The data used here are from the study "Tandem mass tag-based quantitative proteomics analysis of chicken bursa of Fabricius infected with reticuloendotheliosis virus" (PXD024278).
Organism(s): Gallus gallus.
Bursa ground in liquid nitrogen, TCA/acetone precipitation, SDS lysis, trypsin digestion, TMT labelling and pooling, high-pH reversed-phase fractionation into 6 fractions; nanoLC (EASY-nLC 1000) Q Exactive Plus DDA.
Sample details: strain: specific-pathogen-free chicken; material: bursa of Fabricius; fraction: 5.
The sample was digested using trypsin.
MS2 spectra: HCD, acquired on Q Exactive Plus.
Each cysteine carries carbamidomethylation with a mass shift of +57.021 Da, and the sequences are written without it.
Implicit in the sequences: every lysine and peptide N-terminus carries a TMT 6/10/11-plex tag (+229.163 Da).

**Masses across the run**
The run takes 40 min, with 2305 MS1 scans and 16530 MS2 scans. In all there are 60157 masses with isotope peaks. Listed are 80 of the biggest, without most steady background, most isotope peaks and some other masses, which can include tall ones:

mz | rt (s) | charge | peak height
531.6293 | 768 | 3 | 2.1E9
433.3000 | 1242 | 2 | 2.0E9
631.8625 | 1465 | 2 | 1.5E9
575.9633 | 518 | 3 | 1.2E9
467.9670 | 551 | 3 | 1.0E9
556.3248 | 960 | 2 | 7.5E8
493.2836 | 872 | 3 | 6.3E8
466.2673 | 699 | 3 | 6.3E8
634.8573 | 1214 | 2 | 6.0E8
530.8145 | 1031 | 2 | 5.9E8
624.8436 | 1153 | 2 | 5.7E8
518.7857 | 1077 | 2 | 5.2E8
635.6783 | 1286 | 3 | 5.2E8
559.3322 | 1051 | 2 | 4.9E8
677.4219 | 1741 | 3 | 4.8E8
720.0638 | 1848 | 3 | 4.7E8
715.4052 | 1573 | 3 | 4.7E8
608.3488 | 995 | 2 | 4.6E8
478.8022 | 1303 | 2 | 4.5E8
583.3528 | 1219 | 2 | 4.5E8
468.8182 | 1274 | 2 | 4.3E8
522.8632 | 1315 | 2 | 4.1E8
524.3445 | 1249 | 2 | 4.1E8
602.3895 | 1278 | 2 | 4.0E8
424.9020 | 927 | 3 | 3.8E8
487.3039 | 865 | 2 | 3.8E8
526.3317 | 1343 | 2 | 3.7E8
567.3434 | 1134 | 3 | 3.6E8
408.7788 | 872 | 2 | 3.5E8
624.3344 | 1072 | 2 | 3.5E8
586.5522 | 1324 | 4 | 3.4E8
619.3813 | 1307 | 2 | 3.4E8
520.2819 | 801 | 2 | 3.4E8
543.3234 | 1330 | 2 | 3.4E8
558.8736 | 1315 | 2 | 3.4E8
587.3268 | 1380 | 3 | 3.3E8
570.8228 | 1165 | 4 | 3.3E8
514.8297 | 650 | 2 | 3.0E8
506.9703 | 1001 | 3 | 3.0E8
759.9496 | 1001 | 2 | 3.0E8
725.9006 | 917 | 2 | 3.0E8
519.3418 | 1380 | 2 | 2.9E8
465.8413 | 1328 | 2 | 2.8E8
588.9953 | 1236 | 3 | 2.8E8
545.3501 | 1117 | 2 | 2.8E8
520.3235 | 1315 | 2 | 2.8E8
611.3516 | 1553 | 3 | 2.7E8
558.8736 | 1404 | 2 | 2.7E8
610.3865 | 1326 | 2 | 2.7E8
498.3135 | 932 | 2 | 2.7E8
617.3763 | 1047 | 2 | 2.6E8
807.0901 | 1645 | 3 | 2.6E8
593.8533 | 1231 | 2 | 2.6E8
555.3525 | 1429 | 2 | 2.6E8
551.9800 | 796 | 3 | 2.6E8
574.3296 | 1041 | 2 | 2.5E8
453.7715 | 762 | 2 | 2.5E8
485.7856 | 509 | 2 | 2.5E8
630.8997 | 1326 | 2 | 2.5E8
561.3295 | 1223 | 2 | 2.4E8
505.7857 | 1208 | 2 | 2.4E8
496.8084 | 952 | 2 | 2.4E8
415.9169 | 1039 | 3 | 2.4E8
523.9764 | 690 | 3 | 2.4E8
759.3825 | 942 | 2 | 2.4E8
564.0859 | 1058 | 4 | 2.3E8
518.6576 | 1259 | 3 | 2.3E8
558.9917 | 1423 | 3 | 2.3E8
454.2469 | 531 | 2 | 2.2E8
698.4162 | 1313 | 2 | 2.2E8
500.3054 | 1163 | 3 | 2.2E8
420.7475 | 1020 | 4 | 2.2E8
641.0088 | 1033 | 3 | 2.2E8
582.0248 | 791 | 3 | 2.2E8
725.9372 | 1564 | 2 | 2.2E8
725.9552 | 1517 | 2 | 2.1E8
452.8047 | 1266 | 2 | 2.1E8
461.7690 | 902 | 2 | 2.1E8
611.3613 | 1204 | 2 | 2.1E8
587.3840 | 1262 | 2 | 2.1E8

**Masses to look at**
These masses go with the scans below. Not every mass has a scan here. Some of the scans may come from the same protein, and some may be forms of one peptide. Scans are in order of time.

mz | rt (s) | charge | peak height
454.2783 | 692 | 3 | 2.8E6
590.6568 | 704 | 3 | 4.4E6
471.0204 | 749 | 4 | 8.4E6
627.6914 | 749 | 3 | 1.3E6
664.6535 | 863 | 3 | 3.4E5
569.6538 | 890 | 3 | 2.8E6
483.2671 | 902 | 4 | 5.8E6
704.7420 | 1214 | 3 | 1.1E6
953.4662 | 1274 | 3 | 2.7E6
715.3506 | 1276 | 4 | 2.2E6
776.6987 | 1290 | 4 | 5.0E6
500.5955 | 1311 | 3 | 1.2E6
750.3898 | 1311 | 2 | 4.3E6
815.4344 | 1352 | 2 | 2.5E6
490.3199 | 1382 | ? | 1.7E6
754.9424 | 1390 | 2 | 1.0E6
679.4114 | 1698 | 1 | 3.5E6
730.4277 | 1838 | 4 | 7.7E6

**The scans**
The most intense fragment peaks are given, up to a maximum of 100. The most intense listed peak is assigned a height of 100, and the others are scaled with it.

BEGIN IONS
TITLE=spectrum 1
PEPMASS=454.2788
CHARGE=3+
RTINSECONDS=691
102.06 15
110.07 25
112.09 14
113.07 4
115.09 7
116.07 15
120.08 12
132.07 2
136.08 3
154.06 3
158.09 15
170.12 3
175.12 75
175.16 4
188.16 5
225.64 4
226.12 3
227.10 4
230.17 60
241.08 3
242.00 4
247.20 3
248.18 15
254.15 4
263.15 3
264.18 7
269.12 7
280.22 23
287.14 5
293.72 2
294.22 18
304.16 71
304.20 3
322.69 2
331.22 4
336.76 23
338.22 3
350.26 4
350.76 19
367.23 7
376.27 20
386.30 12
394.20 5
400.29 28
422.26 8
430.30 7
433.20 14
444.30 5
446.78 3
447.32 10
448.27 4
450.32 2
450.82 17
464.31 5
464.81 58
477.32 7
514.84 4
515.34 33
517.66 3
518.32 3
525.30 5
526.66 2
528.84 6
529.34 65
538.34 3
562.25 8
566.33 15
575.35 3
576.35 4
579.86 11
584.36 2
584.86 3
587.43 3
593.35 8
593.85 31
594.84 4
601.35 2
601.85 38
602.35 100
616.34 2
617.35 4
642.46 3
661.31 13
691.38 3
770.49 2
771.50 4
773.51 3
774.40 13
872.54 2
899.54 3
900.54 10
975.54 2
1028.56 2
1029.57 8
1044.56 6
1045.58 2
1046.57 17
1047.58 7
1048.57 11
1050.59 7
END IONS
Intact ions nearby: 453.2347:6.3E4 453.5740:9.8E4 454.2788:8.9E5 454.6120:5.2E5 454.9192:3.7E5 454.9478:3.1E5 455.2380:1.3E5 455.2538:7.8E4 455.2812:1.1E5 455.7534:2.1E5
Potential peptides:
1) KIVEEER, 99%
Assignments: 102.06 [Imm-E] | 112.09 [Imm-R-NH3] | 158.09 [y1-NH3] | 175.12 [y1] | 230.17 [tag ion] | 287.14 [y2-NH3] | 294.22 [b1++] | 304.16 [y2] | 350.76 [b2++] | 400.29 [b3++] | 433.20 [y3] | 448.27 [precursor-H2O+++] | 464.81 [b4++] | 529.34 [b5++] | 562.25 [y4] | 584.86 [b6-H2O++] | 587.43 [b1] | 593.85 [b6++] | 661.31 [y5] | 774.40 [y6]

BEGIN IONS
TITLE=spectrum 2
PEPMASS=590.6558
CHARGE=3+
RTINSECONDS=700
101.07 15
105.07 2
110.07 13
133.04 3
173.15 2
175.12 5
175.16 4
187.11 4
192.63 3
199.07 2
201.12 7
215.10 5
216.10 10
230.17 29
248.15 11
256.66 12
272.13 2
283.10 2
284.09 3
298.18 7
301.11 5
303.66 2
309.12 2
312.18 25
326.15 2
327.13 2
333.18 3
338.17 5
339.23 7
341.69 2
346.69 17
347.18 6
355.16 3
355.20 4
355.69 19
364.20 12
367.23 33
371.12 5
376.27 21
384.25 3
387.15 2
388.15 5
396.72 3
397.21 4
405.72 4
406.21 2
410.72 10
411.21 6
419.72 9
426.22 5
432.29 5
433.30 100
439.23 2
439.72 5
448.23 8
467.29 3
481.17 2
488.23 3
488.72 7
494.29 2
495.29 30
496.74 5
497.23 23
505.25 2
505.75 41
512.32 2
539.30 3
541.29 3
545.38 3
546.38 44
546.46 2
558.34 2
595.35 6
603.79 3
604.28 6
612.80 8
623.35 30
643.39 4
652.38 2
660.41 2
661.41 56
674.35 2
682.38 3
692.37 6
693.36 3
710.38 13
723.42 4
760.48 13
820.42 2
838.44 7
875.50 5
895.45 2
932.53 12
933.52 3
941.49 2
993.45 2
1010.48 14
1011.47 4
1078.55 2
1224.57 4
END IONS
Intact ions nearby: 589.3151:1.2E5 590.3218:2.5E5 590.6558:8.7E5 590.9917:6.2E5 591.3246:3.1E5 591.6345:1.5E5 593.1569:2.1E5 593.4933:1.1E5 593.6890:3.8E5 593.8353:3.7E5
Potential peptides:
1) HQQSQGDVDLGK, 99%
Assignments: 101.07 [Imm-Q] | 110.07 [Imm-H] | 187.11 [DV-CO internal] | 215.10 [DV internal] | 216.10 [QS internal] | 230.17 [tag ion] | 248.15 [b2++] | 301.11 [QGD internal] | 303.66 [b3-NH3++] | 312.18 [b3++] | 339.23 [a1] | 346.69 [b4-H2O++] | 347.18 [b4-NH3++] | 355.69 [b4++] | 367.23 [b1] | 376.27 [y1] | 387.15 [GDVD internal] | 388.15 [SQGD internal] | 410.72 [b5-H2O++] | 411.21 [b5-NH3++] | 419.72 [b5++] | 433.30 [y2] | 439.23 [b6-H2O++] | 439.72 [b6-NH3++] | 448.23 [b6++] | 467.29 [a2] | 495.29 [b2] | 496.74 [b7-H2O++] | 497.23 [b7-NH3++] | 505.75 [b7++] | 546.38 [y3] | 595.35 [a3] | 603.79 [b9-H2O++] | 604.28 [b9-NH3++] | 612.80 [b9++] | 623.35 [b3] | 643.39 [y4-H2O] | 661.41 [y4] | 682.38 [a4] | 692.37 [b4-H2O] | 710.38 [b4] | 760.48 [y5] | 820.42 [b5-H2O] | 838.44 [b5] | 875.50 [y6] | 895.45 [b6] | 932.53 [y7] | 993.45 [b7-NH3] | 1010.48 [b7] | 1224.57 [b9]

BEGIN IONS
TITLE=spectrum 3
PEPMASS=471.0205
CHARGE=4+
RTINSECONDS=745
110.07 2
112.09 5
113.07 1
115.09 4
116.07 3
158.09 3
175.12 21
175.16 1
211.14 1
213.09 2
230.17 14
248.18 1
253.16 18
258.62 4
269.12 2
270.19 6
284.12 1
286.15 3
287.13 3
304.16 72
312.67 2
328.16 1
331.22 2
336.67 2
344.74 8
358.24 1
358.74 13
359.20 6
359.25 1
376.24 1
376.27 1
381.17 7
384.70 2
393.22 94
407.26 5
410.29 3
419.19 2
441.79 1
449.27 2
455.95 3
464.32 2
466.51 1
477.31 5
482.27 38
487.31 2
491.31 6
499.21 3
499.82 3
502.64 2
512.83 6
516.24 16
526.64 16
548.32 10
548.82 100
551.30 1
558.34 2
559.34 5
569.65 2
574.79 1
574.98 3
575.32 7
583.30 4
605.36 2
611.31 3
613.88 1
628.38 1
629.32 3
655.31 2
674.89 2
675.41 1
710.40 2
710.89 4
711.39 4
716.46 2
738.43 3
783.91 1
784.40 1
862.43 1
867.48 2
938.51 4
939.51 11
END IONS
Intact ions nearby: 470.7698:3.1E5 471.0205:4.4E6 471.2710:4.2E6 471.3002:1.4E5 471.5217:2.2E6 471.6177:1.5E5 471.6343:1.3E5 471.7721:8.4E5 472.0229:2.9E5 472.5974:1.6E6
Potential peptides:
1) EKPPADLRPDER, 99%
Assignments: 112.09 [Imm-R-NH3] | 158.09 [y1-NH3] | 175.12 [y1] | 213.09 [PD internal] | 230.17 [tag ion] | 258.62 [y4++] | 270.19 [LR internal] | 284.12 [PAD internal] | 286.15 [y2-H2O] | 287.13 [y2-NH3] | 304.16 [y2] | 328.16 [y5-NH3++] | 331.22 [a1] | 336.67 [y5++] | 358.74 [b2++] | 381.17 [PPAD internal] | 384.70 [y6-NH3++] | 393.22 [y6++] | 407.26 [b3++] | 419.19 [y3] | 455.95 [b8+++] | 466.51 [precursor-H2O++++] | 482.27 [DLRP internal] | 491.31 [b5++] | 499.21 [y4-NH3] | 516.24 [y4] | 526.64 [b10+++] | 548.82 [b6++] | 569.65 [b11+++] | 574.79 [y10-NH3++] | 583.30 [y10++] | 605.36 [b7++] | 655.31 [y5-NH3] | 716.46 [b2]

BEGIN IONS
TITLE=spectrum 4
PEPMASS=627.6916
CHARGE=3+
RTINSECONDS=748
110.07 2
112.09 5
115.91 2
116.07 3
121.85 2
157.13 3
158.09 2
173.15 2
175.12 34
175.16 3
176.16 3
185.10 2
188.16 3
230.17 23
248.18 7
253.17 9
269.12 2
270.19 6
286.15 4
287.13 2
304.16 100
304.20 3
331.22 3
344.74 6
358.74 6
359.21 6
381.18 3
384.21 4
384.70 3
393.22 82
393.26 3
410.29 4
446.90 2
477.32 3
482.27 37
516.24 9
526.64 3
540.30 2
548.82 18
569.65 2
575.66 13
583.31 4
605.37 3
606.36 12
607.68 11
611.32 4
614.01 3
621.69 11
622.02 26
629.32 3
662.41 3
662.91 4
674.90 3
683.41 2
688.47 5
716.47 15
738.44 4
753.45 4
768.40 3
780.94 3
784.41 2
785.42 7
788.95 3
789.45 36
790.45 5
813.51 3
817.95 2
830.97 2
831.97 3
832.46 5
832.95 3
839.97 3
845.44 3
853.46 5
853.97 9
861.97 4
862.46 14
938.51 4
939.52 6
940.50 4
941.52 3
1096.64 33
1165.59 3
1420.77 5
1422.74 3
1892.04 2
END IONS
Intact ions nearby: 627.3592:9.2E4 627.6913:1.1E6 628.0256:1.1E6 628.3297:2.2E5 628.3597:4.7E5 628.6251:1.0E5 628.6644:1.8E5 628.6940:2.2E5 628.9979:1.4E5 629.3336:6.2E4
The same neutral mass as scan 3, at another charge and at about the same time. Shared peaks include scan 3's b2++, b6++, b7++, y1, y2, y4, y6++ and y10++.
Potential peptides:
1) EKPPADLRPDER, 99%
Assignments: 112.09 [Imm-R-NH3] | 158.09 [y1-NH3] | 175.12 [y1] | 230.17 [tag ion] | 270.19 [LR internal] | 286.15 [y2-H2O] | 287.13 [y2-NH3] | 304.16 [y2] | 331.22 [a1] | 358.74 [b2++] | 359.21 [b1] | 381.18 [PPAD internal] | 384.21 [y6-H2O++] | 384.70 [y6-NH3++] | 393.22 [y6++] | 482.27 [DLRP internal] | 516.24 [y4] | 540.30 [b6-NH3++] | 548.82 [b6++] | 583.31 [y10++] | 605.37 [b7++] | 621.69 [precursor-H2O+++] | 622.02 [precursor-NH3+++] | 674.90 [b8-NH3++] | 683.41 [b8++] | 688.47 [a2] | 716.47 [b2] | 768.40 [y6-NH3] | 780.94 [b10-NH3++] | 785.42 [y6] | 789.45 [b10++] | 813.51 [b3] | 853.97 [b11++] | 1096.64 [b6] | 1165.59 [y10]

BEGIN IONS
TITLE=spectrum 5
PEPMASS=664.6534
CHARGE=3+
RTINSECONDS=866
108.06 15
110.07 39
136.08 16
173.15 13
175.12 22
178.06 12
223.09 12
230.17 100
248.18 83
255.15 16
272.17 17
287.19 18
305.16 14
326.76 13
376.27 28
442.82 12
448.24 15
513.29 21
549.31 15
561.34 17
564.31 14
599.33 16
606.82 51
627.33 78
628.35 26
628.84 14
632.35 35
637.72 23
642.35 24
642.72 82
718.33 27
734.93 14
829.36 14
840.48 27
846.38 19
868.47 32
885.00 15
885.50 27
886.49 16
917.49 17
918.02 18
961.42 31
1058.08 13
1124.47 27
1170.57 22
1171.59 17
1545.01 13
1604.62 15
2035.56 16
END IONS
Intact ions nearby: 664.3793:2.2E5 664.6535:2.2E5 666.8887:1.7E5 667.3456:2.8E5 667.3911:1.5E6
Potential peptides:
1) GPENLQYDQGCQTPR, 99%
Assignments: 136.08 [Imm-Y] | 175.12 [y1] | 230.17 [tag ion] | 255.15 [y2-NH3] | 272.17 [y2] | 287.19 [b1] | 513.29 [b3] | 599.33 [a4] | 627.33 [b4] | 718.33 [y6] | 829.36 [y7-NH3] | 840.48 [a6] | 846.38 [y7] | 868.47 [b6] | 961.42 [y8] | 1124.47 [y9]

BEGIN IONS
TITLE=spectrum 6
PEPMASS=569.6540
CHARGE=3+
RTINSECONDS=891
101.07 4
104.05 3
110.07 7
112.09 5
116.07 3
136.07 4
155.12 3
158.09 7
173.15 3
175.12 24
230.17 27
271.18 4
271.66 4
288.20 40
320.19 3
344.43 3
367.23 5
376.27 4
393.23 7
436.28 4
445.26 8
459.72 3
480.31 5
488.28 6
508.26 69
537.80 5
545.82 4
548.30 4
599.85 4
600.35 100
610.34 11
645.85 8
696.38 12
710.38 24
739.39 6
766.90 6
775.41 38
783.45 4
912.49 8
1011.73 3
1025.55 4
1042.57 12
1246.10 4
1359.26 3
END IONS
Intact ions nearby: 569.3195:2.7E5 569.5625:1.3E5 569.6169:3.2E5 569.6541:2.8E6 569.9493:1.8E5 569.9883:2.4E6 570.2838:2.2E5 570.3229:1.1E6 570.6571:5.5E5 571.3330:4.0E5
Potential peptides:
1) YDPQKEAELR, 99%
Assignments: 101.07 [Imm-Q] | 112.09 [Imm-R-NH3] | 136.07 [Imm-Y] | 158.09 [y1-NH3] | 175.12 [y1] | 230.17 [tag ion] | 271.18 [y2-NH3] | 288.20 [y2] | 393.23 [b1] | 488.28 [y4] | 508.26 [b2] | 545.82 [b5++] | 600.35 [y8++] | 610.34 [b6++] | 645.85 [b7++] | 710.38 [b8++] | 783.45 [PQKEA internal] | 912.49 [PQKEAE internal]

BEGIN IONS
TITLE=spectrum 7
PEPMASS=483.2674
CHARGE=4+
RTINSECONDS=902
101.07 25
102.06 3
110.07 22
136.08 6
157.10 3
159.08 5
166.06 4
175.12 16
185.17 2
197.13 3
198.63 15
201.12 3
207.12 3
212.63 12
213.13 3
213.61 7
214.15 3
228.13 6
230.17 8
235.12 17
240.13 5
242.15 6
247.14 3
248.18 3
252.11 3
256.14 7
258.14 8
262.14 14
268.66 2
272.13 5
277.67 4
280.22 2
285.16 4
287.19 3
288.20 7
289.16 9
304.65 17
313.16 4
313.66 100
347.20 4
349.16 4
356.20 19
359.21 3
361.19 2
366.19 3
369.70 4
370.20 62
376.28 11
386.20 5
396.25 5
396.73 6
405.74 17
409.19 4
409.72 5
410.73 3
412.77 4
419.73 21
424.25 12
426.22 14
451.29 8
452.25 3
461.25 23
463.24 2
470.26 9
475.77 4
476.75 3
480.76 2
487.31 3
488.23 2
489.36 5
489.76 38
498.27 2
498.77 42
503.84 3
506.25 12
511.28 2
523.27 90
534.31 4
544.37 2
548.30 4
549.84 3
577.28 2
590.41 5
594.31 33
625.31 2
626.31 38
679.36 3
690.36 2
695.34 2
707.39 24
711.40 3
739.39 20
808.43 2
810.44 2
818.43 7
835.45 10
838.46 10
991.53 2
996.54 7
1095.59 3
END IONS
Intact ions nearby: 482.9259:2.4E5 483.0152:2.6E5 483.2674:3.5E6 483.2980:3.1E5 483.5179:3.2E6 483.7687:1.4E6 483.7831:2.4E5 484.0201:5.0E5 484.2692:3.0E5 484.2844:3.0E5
Potential peptides:
1) GHSDLVTGVQLAPHNR, 99%
Assignments: 101.07 [Imm-Q] | 110.07 [Imm-H] | 157.10 [GV internal] | 159.08 [TG internal] | 175.12 [y1] | 201.12 [VT internal] | 207.12 [PH-CO internal] | 212.63 [b2++] | 213.61 [y3++] | 214.15 [QL-CO internal] | 228.13 [VQ internal] | 230.17 [tag ion] | 235.12 [PH internal] | 240.13 [VTG-H2O internal] | 242.15 [QL internal] | 247.14 [b3-H2O++] | 252.11 [HN internal] | 256.14 [b3++] | 258.14 [VTG internal] | 262.14 [y4++] | 272.13 [y2-NH3] | 285.16 [GVQ internal] | 287.19 [b1] | 289.16 [y2] | 304.65 [b4-H2O++] | 313.66 [b4++] | 349.16 [PHN internal] | 361.19 [b5-H2O++] | 370.20 [b5++] | 386.20 [TGVQ internal] | 396.25 [a2] | 409.19 [y3-NH3] | 409.72 [y7-NH3++] | 410.73 [b6-H2O++] | 419.73 [b6++] | 424.25 [b2] | 426.22 [y3] | 461.25 [b7-H2O++] | 470.26 [b7++] | 489.76 [b8-H2O++] | 498.77 [b8++] | 506.25 [y4-NH3] | 511.28 [b3] | 523.27 [y4] | 548.30 [b9++] | 577.28 [y5-NH3] | 594.31 [y5] | 626.31 [b4] | 690.36 [y6-NH3] | 707.39 [y6] | 711.40 [a5] | 739.39 [b5] | 818.43 [y7-NH3] | 835.45 [y7] | 838.46 [b6] | 996.54 [b8] | 1095.59 [b9]

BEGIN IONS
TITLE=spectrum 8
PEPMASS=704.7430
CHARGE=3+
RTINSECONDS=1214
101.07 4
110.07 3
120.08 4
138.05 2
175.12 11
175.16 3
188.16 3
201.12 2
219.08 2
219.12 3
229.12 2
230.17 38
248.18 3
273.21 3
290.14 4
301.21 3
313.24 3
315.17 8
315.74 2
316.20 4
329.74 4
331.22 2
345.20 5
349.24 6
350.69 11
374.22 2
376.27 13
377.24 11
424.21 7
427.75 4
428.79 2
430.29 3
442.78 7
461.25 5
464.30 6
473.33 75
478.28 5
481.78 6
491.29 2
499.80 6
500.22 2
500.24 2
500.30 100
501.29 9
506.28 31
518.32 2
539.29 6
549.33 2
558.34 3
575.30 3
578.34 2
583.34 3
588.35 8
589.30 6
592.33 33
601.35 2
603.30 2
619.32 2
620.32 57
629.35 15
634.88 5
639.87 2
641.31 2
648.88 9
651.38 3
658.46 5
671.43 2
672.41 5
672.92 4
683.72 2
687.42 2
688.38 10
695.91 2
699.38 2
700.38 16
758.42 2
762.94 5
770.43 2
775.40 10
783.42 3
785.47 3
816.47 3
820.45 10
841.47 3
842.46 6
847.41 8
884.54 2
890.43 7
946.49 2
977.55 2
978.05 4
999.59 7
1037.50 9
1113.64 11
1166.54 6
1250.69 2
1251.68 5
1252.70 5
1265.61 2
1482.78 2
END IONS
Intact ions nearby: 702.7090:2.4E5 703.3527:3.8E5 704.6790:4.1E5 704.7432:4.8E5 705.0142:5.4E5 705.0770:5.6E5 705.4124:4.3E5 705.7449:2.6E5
Potential peptides:
1) AKPEDPSLLDDPK, 99%
Assignments: 201.12 [SL internal] | 229.12 [LD internal] | 230.17 [tag ion] | 273.21 [a1] | 301.21 [b1] | 329.74 [b2++] | 376.27 [y1] | 442.78 [b4++] | 473.33 [y2] | 491.29 [b5-H2O++] | 500.30 [b5++] | 583.34 [b7-H2O++] | 588.35 [y3] | 592.33 [b7++] | 641.31 [PSLLDD internal] | 648.88 [b8++] | 658.46 [b2] | 762.94 [b10++] | 816.47 [y5] | 820.45 [b11++] | 999.59 [b5] | 1113.64 [y8]

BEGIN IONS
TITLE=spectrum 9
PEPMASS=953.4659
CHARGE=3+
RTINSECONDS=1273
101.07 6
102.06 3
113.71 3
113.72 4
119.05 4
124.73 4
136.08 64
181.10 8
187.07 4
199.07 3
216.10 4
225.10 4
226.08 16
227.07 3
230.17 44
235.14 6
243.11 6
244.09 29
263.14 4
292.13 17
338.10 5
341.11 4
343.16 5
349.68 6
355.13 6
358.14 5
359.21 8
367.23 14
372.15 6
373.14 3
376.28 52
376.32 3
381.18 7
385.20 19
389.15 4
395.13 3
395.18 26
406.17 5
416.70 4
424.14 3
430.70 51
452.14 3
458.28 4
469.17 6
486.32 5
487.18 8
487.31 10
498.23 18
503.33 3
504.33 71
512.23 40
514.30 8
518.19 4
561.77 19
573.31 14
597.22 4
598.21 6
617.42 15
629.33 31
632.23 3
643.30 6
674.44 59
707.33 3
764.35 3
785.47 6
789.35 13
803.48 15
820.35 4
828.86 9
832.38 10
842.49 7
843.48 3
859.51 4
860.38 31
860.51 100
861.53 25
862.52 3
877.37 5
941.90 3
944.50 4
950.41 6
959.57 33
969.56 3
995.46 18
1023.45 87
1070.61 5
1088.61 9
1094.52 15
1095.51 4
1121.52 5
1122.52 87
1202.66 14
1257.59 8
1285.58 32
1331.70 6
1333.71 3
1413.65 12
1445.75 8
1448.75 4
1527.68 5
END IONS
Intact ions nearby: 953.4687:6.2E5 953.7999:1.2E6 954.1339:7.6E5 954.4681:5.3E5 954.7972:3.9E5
Potential peptides:
1) HFDCAYVYQNENEVGEGIQK, 99%
Assignments: 101.07 [Imm-Q] | 102.06 [Imm-E] | 136.08 [Imm-Y] | 187.07 [GE internal] | 216.10 [NE-CO internal] | 226.08 [NE-H2O internal] | 230.17 [tag ion] | 235.14 [YV-CO internal] | 243.11 [QN internal] | 244.09 [NE internal] | 263.14 [YV internal] | 292.13 [YQ internal] | 343.16 [NEV internal] | 355.13 [ENE-H2O internal] | 358.14 [NEN internal] | 367.23 [b1] | 372.15 [QNE internal] | 373.14 [ENE internal] | 376.28 [y1] | 395.18 [b4++] | 406.17 [YQN internal] | 430.70 [b5++] | 486.32 [y2-H2O] | 487.18 [NENE internal] | 487.31 [y2-NH3] | 504.33 [y2] | 512.23 [b6++] | 514.30 [b2] | 561.77 [b7++] | 617.42 [y3] | 629.33 [b3] | 643.30 [b8++] | 674.44 [y4] | 707.33 [b9++] | 764.35 [b10++] | 785.47 [y5-H2O] | 789.35 [b4] | 803.48 [y5] | 820.35 [b11-NH3++] | 828.86 [b11++] | 842.49 [y6-H2O] | 843.48 [y6-NH3] | 860.51 [y6] | 877.37 [b12-NH3++] | 941.90 [b13-NH3++] | 950.41 [b13++] | 959.57 [y7] | 995.46 [a6] | 1023.45 [b6] | 1070.61 [y8-H2O] | 1088.61 [y8] | 1094.52 [a7] | 1122.52 [b7] | 1202.66 [y9] | 1257.59 [a8] | 1285.58 [b8] | 1331.70 [y10] | 1413.65 [b9] | 1445.75 [y11] | 1527.68 [b10]

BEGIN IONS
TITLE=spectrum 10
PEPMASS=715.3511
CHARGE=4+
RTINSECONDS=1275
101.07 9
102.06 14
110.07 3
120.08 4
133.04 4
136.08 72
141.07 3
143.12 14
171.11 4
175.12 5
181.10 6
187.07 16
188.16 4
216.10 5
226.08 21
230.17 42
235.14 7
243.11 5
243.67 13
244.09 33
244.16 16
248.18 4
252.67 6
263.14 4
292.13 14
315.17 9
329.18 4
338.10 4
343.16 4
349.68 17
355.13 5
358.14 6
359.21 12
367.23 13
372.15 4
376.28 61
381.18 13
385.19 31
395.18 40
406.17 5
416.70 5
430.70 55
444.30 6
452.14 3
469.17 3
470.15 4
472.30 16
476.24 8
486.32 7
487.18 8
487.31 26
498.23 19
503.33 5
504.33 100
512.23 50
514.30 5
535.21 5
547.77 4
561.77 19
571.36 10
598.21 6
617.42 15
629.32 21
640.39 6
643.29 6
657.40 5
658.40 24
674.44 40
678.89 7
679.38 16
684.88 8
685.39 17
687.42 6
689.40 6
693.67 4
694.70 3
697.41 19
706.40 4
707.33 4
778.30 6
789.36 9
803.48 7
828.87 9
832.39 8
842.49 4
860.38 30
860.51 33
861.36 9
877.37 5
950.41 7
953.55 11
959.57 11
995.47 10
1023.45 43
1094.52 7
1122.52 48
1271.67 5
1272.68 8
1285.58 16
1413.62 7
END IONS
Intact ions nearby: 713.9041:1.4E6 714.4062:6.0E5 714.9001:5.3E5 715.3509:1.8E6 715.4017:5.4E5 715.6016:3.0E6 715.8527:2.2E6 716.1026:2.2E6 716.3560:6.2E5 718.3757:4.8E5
The same neutral mass as scan 9, in a different charge state and at about the same time. The peaks in common include scan 9's b13++, y1, y2, y3, y4, y5, y6 and y7.
Potential peptides:
1) HFDCAYVYQNENEVGEGIQK, 99%
Assignments: 101.07 [Imm-Q] | 102.06 [Imm-E] | 110.07 [Imm-H] | 120.08 [Imm-F] | 133.04 [Imm-C(cam)] | 136.08 [Imm-Y] | 143.12 [GI-CO internal] | 171.11 [GI internal] | 187.07 [GE internal] | 216.10 [NE-CO internal] | 226.08 [NE-H2O internal] | 230.17 [tag ion] | 235.14 [YV-CO internal] | 243.11 [QN internal] | 244.09 [NE internal] | 244.16 [y2-NH3++] | 252.67 [y2++] | 263.14 [YV internal] | 292.13 [YQ internal] | 315.17 [b3++] | 343.16 [NEV internal] | 358.14 [NEN internal] | 367.23 [b1] | 372.15 [QNE internal] | 376.28 [y1] | 395.18 [b4++] | 406.17 [YQN internal] | 430.70 [b5++] | 486.32 [y2-H2O] | 487.18 [NENE internal] | 487.31 [y2-NH3] | 504.33 [y2] | 512.23 [b6++] | 514.30 [b2] | 535.21 [YQNE internal] | 561.77 [b7++] | 617.42 [y3] | 629.32 [b3] | 643.29 [b8++] | 674.44 [y4] | 707.33 [b9++] | 789.36 [b4] | 803.48 [y5] | 828.87 [b11++] | 832.39 [a5] | 842.49 [y6-H2O] | 860.38 [b5] | 860.51 [y6] | 877.37 [b12-NH3++] | 950.41 [b13++] | 959.57 [y7] | 1023.45 [b6] | 1122.52 [b7] | 1285.58 [b8]

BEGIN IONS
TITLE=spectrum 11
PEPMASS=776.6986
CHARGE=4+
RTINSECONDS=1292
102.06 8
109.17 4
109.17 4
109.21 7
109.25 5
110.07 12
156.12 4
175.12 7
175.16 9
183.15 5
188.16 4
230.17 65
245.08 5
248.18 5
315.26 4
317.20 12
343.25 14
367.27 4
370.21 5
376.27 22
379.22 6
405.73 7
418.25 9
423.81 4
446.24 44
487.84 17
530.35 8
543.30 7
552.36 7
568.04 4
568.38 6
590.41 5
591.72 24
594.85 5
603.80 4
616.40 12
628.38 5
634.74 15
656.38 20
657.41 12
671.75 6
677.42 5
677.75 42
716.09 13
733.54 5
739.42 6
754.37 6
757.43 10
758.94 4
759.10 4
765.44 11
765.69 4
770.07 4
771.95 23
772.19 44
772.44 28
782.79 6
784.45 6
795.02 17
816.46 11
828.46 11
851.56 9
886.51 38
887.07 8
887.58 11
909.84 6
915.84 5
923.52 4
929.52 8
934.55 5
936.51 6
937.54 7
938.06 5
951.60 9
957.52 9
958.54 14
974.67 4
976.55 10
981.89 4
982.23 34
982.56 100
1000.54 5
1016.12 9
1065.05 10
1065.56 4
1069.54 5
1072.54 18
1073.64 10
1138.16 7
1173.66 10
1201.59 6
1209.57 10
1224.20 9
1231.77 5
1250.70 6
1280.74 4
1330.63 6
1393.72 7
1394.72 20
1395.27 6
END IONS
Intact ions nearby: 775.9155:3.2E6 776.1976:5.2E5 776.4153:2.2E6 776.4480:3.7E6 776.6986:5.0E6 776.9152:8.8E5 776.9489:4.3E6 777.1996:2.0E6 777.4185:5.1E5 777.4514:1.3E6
Potential peptides:
1) SEPLTAEDEEALKQEQLKK picked at isotope +1, 99%
Assignments: 102.06 [Imm-E] | 230.17 [tag ion] | 245.08 [ED internal] | 317.20 [b1] | 367.27 [y2++] | 376.27 [y1] | 418.25 [a2] | 423.81 [y3++] | 446.24 [b2] | 487.84 [y4++] | 530.35 [y7+++] | 543.30 [b3] | 552.36 [y5++] | 568.04 [y8+++] | 568.38 [y8+++ 13C] | 591.72 [y9+++] | 616.40 [y6++] | 628.38 [a4] | 634.74 [y10+++] | 656.38 [b4] | 677.75 [y11+++] | 716.09 [y12+++] | 733.54 [y2] | 739.42 [b5-H2O] | 757.43 [b5] | 759.10 [y13+++] | 771.95 [precursor-H2O++++] | 772.19 [precursor-NH3++++] | 772.44 [precursor-NH3++++ 13C] | 782.79 [y14+++] | 795.02 [y7++] | 816.46 [y15+++] | 828.46 [b6] | 851.56 [y8++] | 886.51 [y17+++] | 887.07 [y9++] | 909.84 [b18+++] | 929.52 [y18+++] | 936.51 [b13++] | 951.60 [y10++] | 957.52 [b7] | 974.67 [y4] | 1000.54 [b14++] | 1016.12 [y11++] | 1065.05 [b15++] | 1072.54 [b8] | 1073.64 [y12++] | 1138.16 [y13++] | 1173.66 [y14++] | 1201.59 [b9] | 1224.20 [y15++] | 1231.77 [y6] | 1280.74 [y16++] | 1330.63 [b10]

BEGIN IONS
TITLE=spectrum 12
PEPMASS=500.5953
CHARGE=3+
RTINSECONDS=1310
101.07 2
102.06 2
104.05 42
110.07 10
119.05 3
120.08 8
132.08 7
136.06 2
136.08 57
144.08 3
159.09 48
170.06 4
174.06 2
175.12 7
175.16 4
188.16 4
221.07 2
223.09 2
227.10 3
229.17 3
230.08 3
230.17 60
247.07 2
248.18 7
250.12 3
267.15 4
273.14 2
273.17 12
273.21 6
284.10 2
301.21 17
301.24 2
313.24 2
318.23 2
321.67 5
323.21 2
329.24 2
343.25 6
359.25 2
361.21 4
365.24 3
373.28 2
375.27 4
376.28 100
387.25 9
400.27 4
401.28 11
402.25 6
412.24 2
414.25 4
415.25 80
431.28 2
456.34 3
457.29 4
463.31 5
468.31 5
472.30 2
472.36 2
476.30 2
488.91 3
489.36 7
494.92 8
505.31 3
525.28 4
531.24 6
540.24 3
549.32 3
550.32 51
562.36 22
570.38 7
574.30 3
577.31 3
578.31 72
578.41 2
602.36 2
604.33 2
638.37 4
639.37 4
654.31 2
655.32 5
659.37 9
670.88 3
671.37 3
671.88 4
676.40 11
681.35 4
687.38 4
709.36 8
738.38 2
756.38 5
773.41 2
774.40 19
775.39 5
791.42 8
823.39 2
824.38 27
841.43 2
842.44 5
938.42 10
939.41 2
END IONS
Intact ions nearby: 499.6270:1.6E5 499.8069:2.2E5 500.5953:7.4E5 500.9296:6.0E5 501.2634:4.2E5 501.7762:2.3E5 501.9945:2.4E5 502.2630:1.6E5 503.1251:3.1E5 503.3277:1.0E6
Potential peptides:
1) ANYMDNWK, 99%
Assignments: 104.05 [Imm-M] | 136.08 [Imm-Y] | 159.09 [Imm-W] | 230.08 [DN internal] | 230.17 [tag ion] | 247.07 [MD internal] | 273.17 [y2-NH3++] | 273.21 [a1] | 301.21 [b1] | 359.25 [y1-NH3] | 376.28 [y1] | 387.25 [a2] | 415.25 [b2] | 494.92 [precursor-NH3+++] | 550.32 [a3] | 562.36 [y2] | 578.31 [b3] | 659.37 [y3-NH3] | 676.40 [y3] | 681.35 [a4] | 709.36 [b4] | 774.40 [y4-NH3] | 791.42 [y4] | 824.38 [b5] | 938.42 [b6]

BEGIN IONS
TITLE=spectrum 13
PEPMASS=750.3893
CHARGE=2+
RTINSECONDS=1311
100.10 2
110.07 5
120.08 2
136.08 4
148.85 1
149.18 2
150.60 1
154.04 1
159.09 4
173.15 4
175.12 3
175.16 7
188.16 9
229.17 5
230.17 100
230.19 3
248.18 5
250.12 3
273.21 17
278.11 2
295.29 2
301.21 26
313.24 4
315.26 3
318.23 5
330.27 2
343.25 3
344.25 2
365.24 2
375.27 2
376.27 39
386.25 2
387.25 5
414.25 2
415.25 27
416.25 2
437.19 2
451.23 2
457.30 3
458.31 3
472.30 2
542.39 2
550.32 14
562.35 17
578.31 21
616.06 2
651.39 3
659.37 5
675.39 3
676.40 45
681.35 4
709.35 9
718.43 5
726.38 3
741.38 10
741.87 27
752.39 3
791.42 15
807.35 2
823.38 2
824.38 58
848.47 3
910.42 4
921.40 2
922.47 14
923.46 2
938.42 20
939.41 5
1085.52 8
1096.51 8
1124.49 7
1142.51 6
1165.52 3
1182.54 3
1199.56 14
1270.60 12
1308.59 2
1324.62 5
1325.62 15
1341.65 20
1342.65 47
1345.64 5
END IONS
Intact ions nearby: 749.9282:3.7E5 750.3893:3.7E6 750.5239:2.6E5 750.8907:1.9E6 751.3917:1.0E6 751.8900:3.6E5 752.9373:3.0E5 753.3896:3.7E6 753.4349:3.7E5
The same neutral mass as scan 12, in a different charge state and at about the same time. The peaks in common include scan 12's b3, b4, b5, b6, y1, y2, y3 and y4.
Potential peptides:
1) ANYMDNWK, 99%
Assignments: 136.08 [Imm-Y] | 159.09 [Imm-W] | 230.17 [tag ion] | 250.12 [NY-CO internal] | 273.21 [a1] | 278.11 [NY internal] | 301.21 [b1] | 376.27 [y1] | 387.25 [a2] | 415.25 [b2] | 550.32 [a3] | 562.35 [y2] | 578.31 [b3] | 659.37 [y3-NH3] | 676.40 [y3] | 709.35 [b4] | 741.38 [precursor-H2O++] | 741.87 [precursor-NH3++] | 791.42 [y4] | 807.35 [b5-NH3] | 824.38 [b5] | 921.40 [b6-NH3] | 922.47 [y5] | 938.42 [b6] | 1182.54 [y7-NH3] | 1199.56 [y7]

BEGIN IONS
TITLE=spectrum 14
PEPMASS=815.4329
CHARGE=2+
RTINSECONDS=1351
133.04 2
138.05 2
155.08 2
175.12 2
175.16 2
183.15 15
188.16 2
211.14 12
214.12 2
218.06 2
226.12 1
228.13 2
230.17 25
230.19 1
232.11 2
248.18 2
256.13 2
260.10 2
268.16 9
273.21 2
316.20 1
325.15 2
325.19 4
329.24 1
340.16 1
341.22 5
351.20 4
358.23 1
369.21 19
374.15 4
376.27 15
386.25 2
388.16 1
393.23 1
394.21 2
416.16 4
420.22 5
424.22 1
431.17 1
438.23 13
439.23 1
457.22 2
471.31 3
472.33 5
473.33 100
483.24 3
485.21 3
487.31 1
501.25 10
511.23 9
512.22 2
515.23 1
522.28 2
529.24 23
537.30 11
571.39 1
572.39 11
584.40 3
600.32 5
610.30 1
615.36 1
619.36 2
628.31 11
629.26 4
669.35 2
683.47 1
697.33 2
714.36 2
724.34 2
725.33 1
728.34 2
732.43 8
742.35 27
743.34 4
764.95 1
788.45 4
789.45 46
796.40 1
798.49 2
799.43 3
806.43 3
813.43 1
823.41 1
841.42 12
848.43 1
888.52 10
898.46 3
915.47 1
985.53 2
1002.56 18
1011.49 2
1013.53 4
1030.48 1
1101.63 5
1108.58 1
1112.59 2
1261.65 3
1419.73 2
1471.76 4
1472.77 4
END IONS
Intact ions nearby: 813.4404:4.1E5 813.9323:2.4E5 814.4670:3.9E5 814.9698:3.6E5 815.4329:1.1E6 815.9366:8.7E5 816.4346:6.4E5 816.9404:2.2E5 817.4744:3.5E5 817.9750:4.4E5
Potential peptides:
1) YEFLNDENK, 40%
2) something else, 60%
Assignments: 230.17 [tag ion] | 376.27 [y1] | 393.23 [b1] | 522.28 [b2] | 619.36 [y3] | 669.35 [b3] | 806.43 [precursor-H2O++] | 848.43 [y5] | 1011.49 [b6] | 1108.58 [y7]

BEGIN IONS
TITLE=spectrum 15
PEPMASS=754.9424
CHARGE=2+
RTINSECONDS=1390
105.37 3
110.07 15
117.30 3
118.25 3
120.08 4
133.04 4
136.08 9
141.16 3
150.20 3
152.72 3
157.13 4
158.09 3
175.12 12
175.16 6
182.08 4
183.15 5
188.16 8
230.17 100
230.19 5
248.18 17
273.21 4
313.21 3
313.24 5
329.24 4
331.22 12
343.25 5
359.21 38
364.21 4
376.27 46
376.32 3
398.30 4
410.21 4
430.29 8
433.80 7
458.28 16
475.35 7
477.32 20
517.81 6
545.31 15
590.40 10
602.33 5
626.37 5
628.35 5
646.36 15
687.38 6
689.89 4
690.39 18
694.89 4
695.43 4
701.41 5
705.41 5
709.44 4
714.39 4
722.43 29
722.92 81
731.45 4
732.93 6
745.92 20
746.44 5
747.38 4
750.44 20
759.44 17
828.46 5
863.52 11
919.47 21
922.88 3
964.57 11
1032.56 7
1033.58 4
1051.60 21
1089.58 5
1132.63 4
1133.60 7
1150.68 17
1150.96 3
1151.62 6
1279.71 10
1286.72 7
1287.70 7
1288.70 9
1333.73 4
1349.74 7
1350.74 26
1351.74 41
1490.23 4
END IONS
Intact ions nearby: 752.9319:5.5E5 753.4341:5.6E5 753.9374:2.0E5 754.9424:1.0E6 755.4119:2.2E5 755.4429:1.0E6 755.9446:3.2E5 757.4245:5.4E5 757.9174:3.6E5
Potential peptides:
1) EVSTLCLTK, 99%
Assignments: 133.04 [Imm-C(cam)] | 230.17 [tag ion] | 331.22 [a1] | 359.21 [b1] | 376.27 [y1] | 430.29 [a2] | 458.28 [b2] | 477.32 [y2] | 545.31 [b3] | 590.40 [y3] | 628.35 [b4-H2O] | 646.36 [b4] | 750.44 [y4] | 759.44 [b5] | 863.52 [y5] | 919.47 [b6] | 964.57 [y6] | 1032.56 [b7] | 1051.60 [y7] | 1133.60 [b8] | 1150.68 [y8]

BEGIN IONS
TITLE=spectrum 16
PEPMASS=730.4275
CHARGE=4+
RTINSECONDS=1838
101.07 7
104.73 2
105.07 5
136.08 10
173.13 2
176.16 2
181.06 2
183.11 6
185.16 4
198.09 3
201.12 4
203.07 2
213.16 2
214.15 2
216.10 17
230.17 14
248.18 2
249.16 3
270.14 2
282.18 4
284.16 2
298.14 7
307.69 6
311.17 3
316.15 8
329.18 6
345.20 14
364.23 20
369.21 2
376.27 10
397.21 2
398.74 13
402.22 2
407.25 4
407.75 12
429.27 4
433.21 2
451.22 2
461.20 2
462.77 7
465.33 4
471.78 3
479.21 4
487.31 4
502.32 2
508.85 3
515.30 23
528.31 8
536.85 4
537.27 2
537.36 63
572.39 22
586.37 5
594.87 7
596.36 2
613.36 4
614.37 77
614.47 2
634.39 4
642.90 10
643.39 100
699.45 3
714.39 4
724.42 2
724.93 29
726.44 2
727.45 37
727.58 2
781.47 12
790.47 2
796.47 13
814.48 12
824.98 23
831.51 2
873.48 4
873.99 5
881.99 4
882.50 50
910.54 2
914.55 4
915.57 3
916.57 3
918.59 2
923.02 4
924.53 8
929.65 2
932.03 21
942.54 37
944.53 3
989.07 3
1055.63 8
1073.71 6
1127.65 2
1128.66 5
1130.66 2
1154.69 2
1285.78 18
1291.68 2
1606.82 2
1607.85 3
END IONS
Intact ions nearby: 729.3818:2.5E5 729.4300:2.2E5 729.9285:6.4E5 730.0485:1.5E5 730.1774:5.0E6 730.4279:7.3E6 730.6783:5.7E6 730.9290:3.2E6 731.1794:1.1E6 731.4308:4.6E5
Potential peptides: no reliable match

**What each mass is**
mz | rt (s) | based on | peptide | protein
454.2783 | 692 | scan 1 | KIVEEER | BAZ1A
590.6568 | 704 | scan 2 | HQQSQGDVDLGK | WDR75
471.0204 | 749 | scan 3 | EKPPADLRPDER | BAZ1A
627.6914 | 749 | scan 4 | EKPPADLRPDER | BAZ1A
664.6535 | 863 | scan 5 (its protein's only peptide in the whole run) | GPENLQYDQGCQTPR | ZMYM2 (rests on one peptide)
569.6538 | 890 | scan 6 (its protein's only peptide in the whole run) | YDPQKEAELR | CNN2 (rests on one peptide)
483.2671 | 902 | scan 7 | GHSDLVTGVQLAPHNR | WDR75
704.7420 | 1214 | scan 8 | AKPEDPSLLDDPK | AKR1B1
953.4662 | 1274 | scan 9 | HFDCAYVYQNENEVGEGIQK | AKR1B1
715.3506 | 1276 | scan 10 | HFDCAYVYQNENEVGEGIQK | AKR1B1
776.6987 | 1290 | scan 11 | SEPLTAEDEEALKQEQLKK picked at isotope +1 | BAZ1A
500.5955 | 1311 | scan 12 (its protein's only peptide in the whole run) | ANYMDNWK | SEH1L (rests on one peptide)
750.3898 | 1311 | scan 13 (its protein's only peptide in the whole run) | ANYMDNWK | SEH1L (rests on one peptide)
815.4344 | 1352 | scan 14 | YEFLNDENK (only a guess) | BAZ1A, if the peptide is right
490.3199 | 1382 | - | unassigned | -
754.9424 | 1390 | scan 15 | EVSTLCLTK | PPP1R19L
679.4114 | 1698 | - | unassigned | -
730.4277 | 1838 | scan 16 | unassigned | -

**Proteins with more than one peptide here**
- Scans 1, 3, 4 and 11: 3 peptides of Bromodomain adjacent to zinc finger domain protein 1A (BAZ1A, A0A8V0XR86). These scans cover residues 12-23, 355-361 and 767-785 of its 1563 residues. Scan 14 may belong here too.
- Scans 2 and 7: 2 peptides of WD repeat domain 75 (WDR75, A0A8V0YHC2). These scans cover residues 77-92 and 727-738 of its 852 residues.
- Scans 8, 9 and 10: 2 peptides of aldose reductase (AKR1B1, A0A8V0YJV4). These scans cover residues 168-187 and 347-359 of its 442 residues.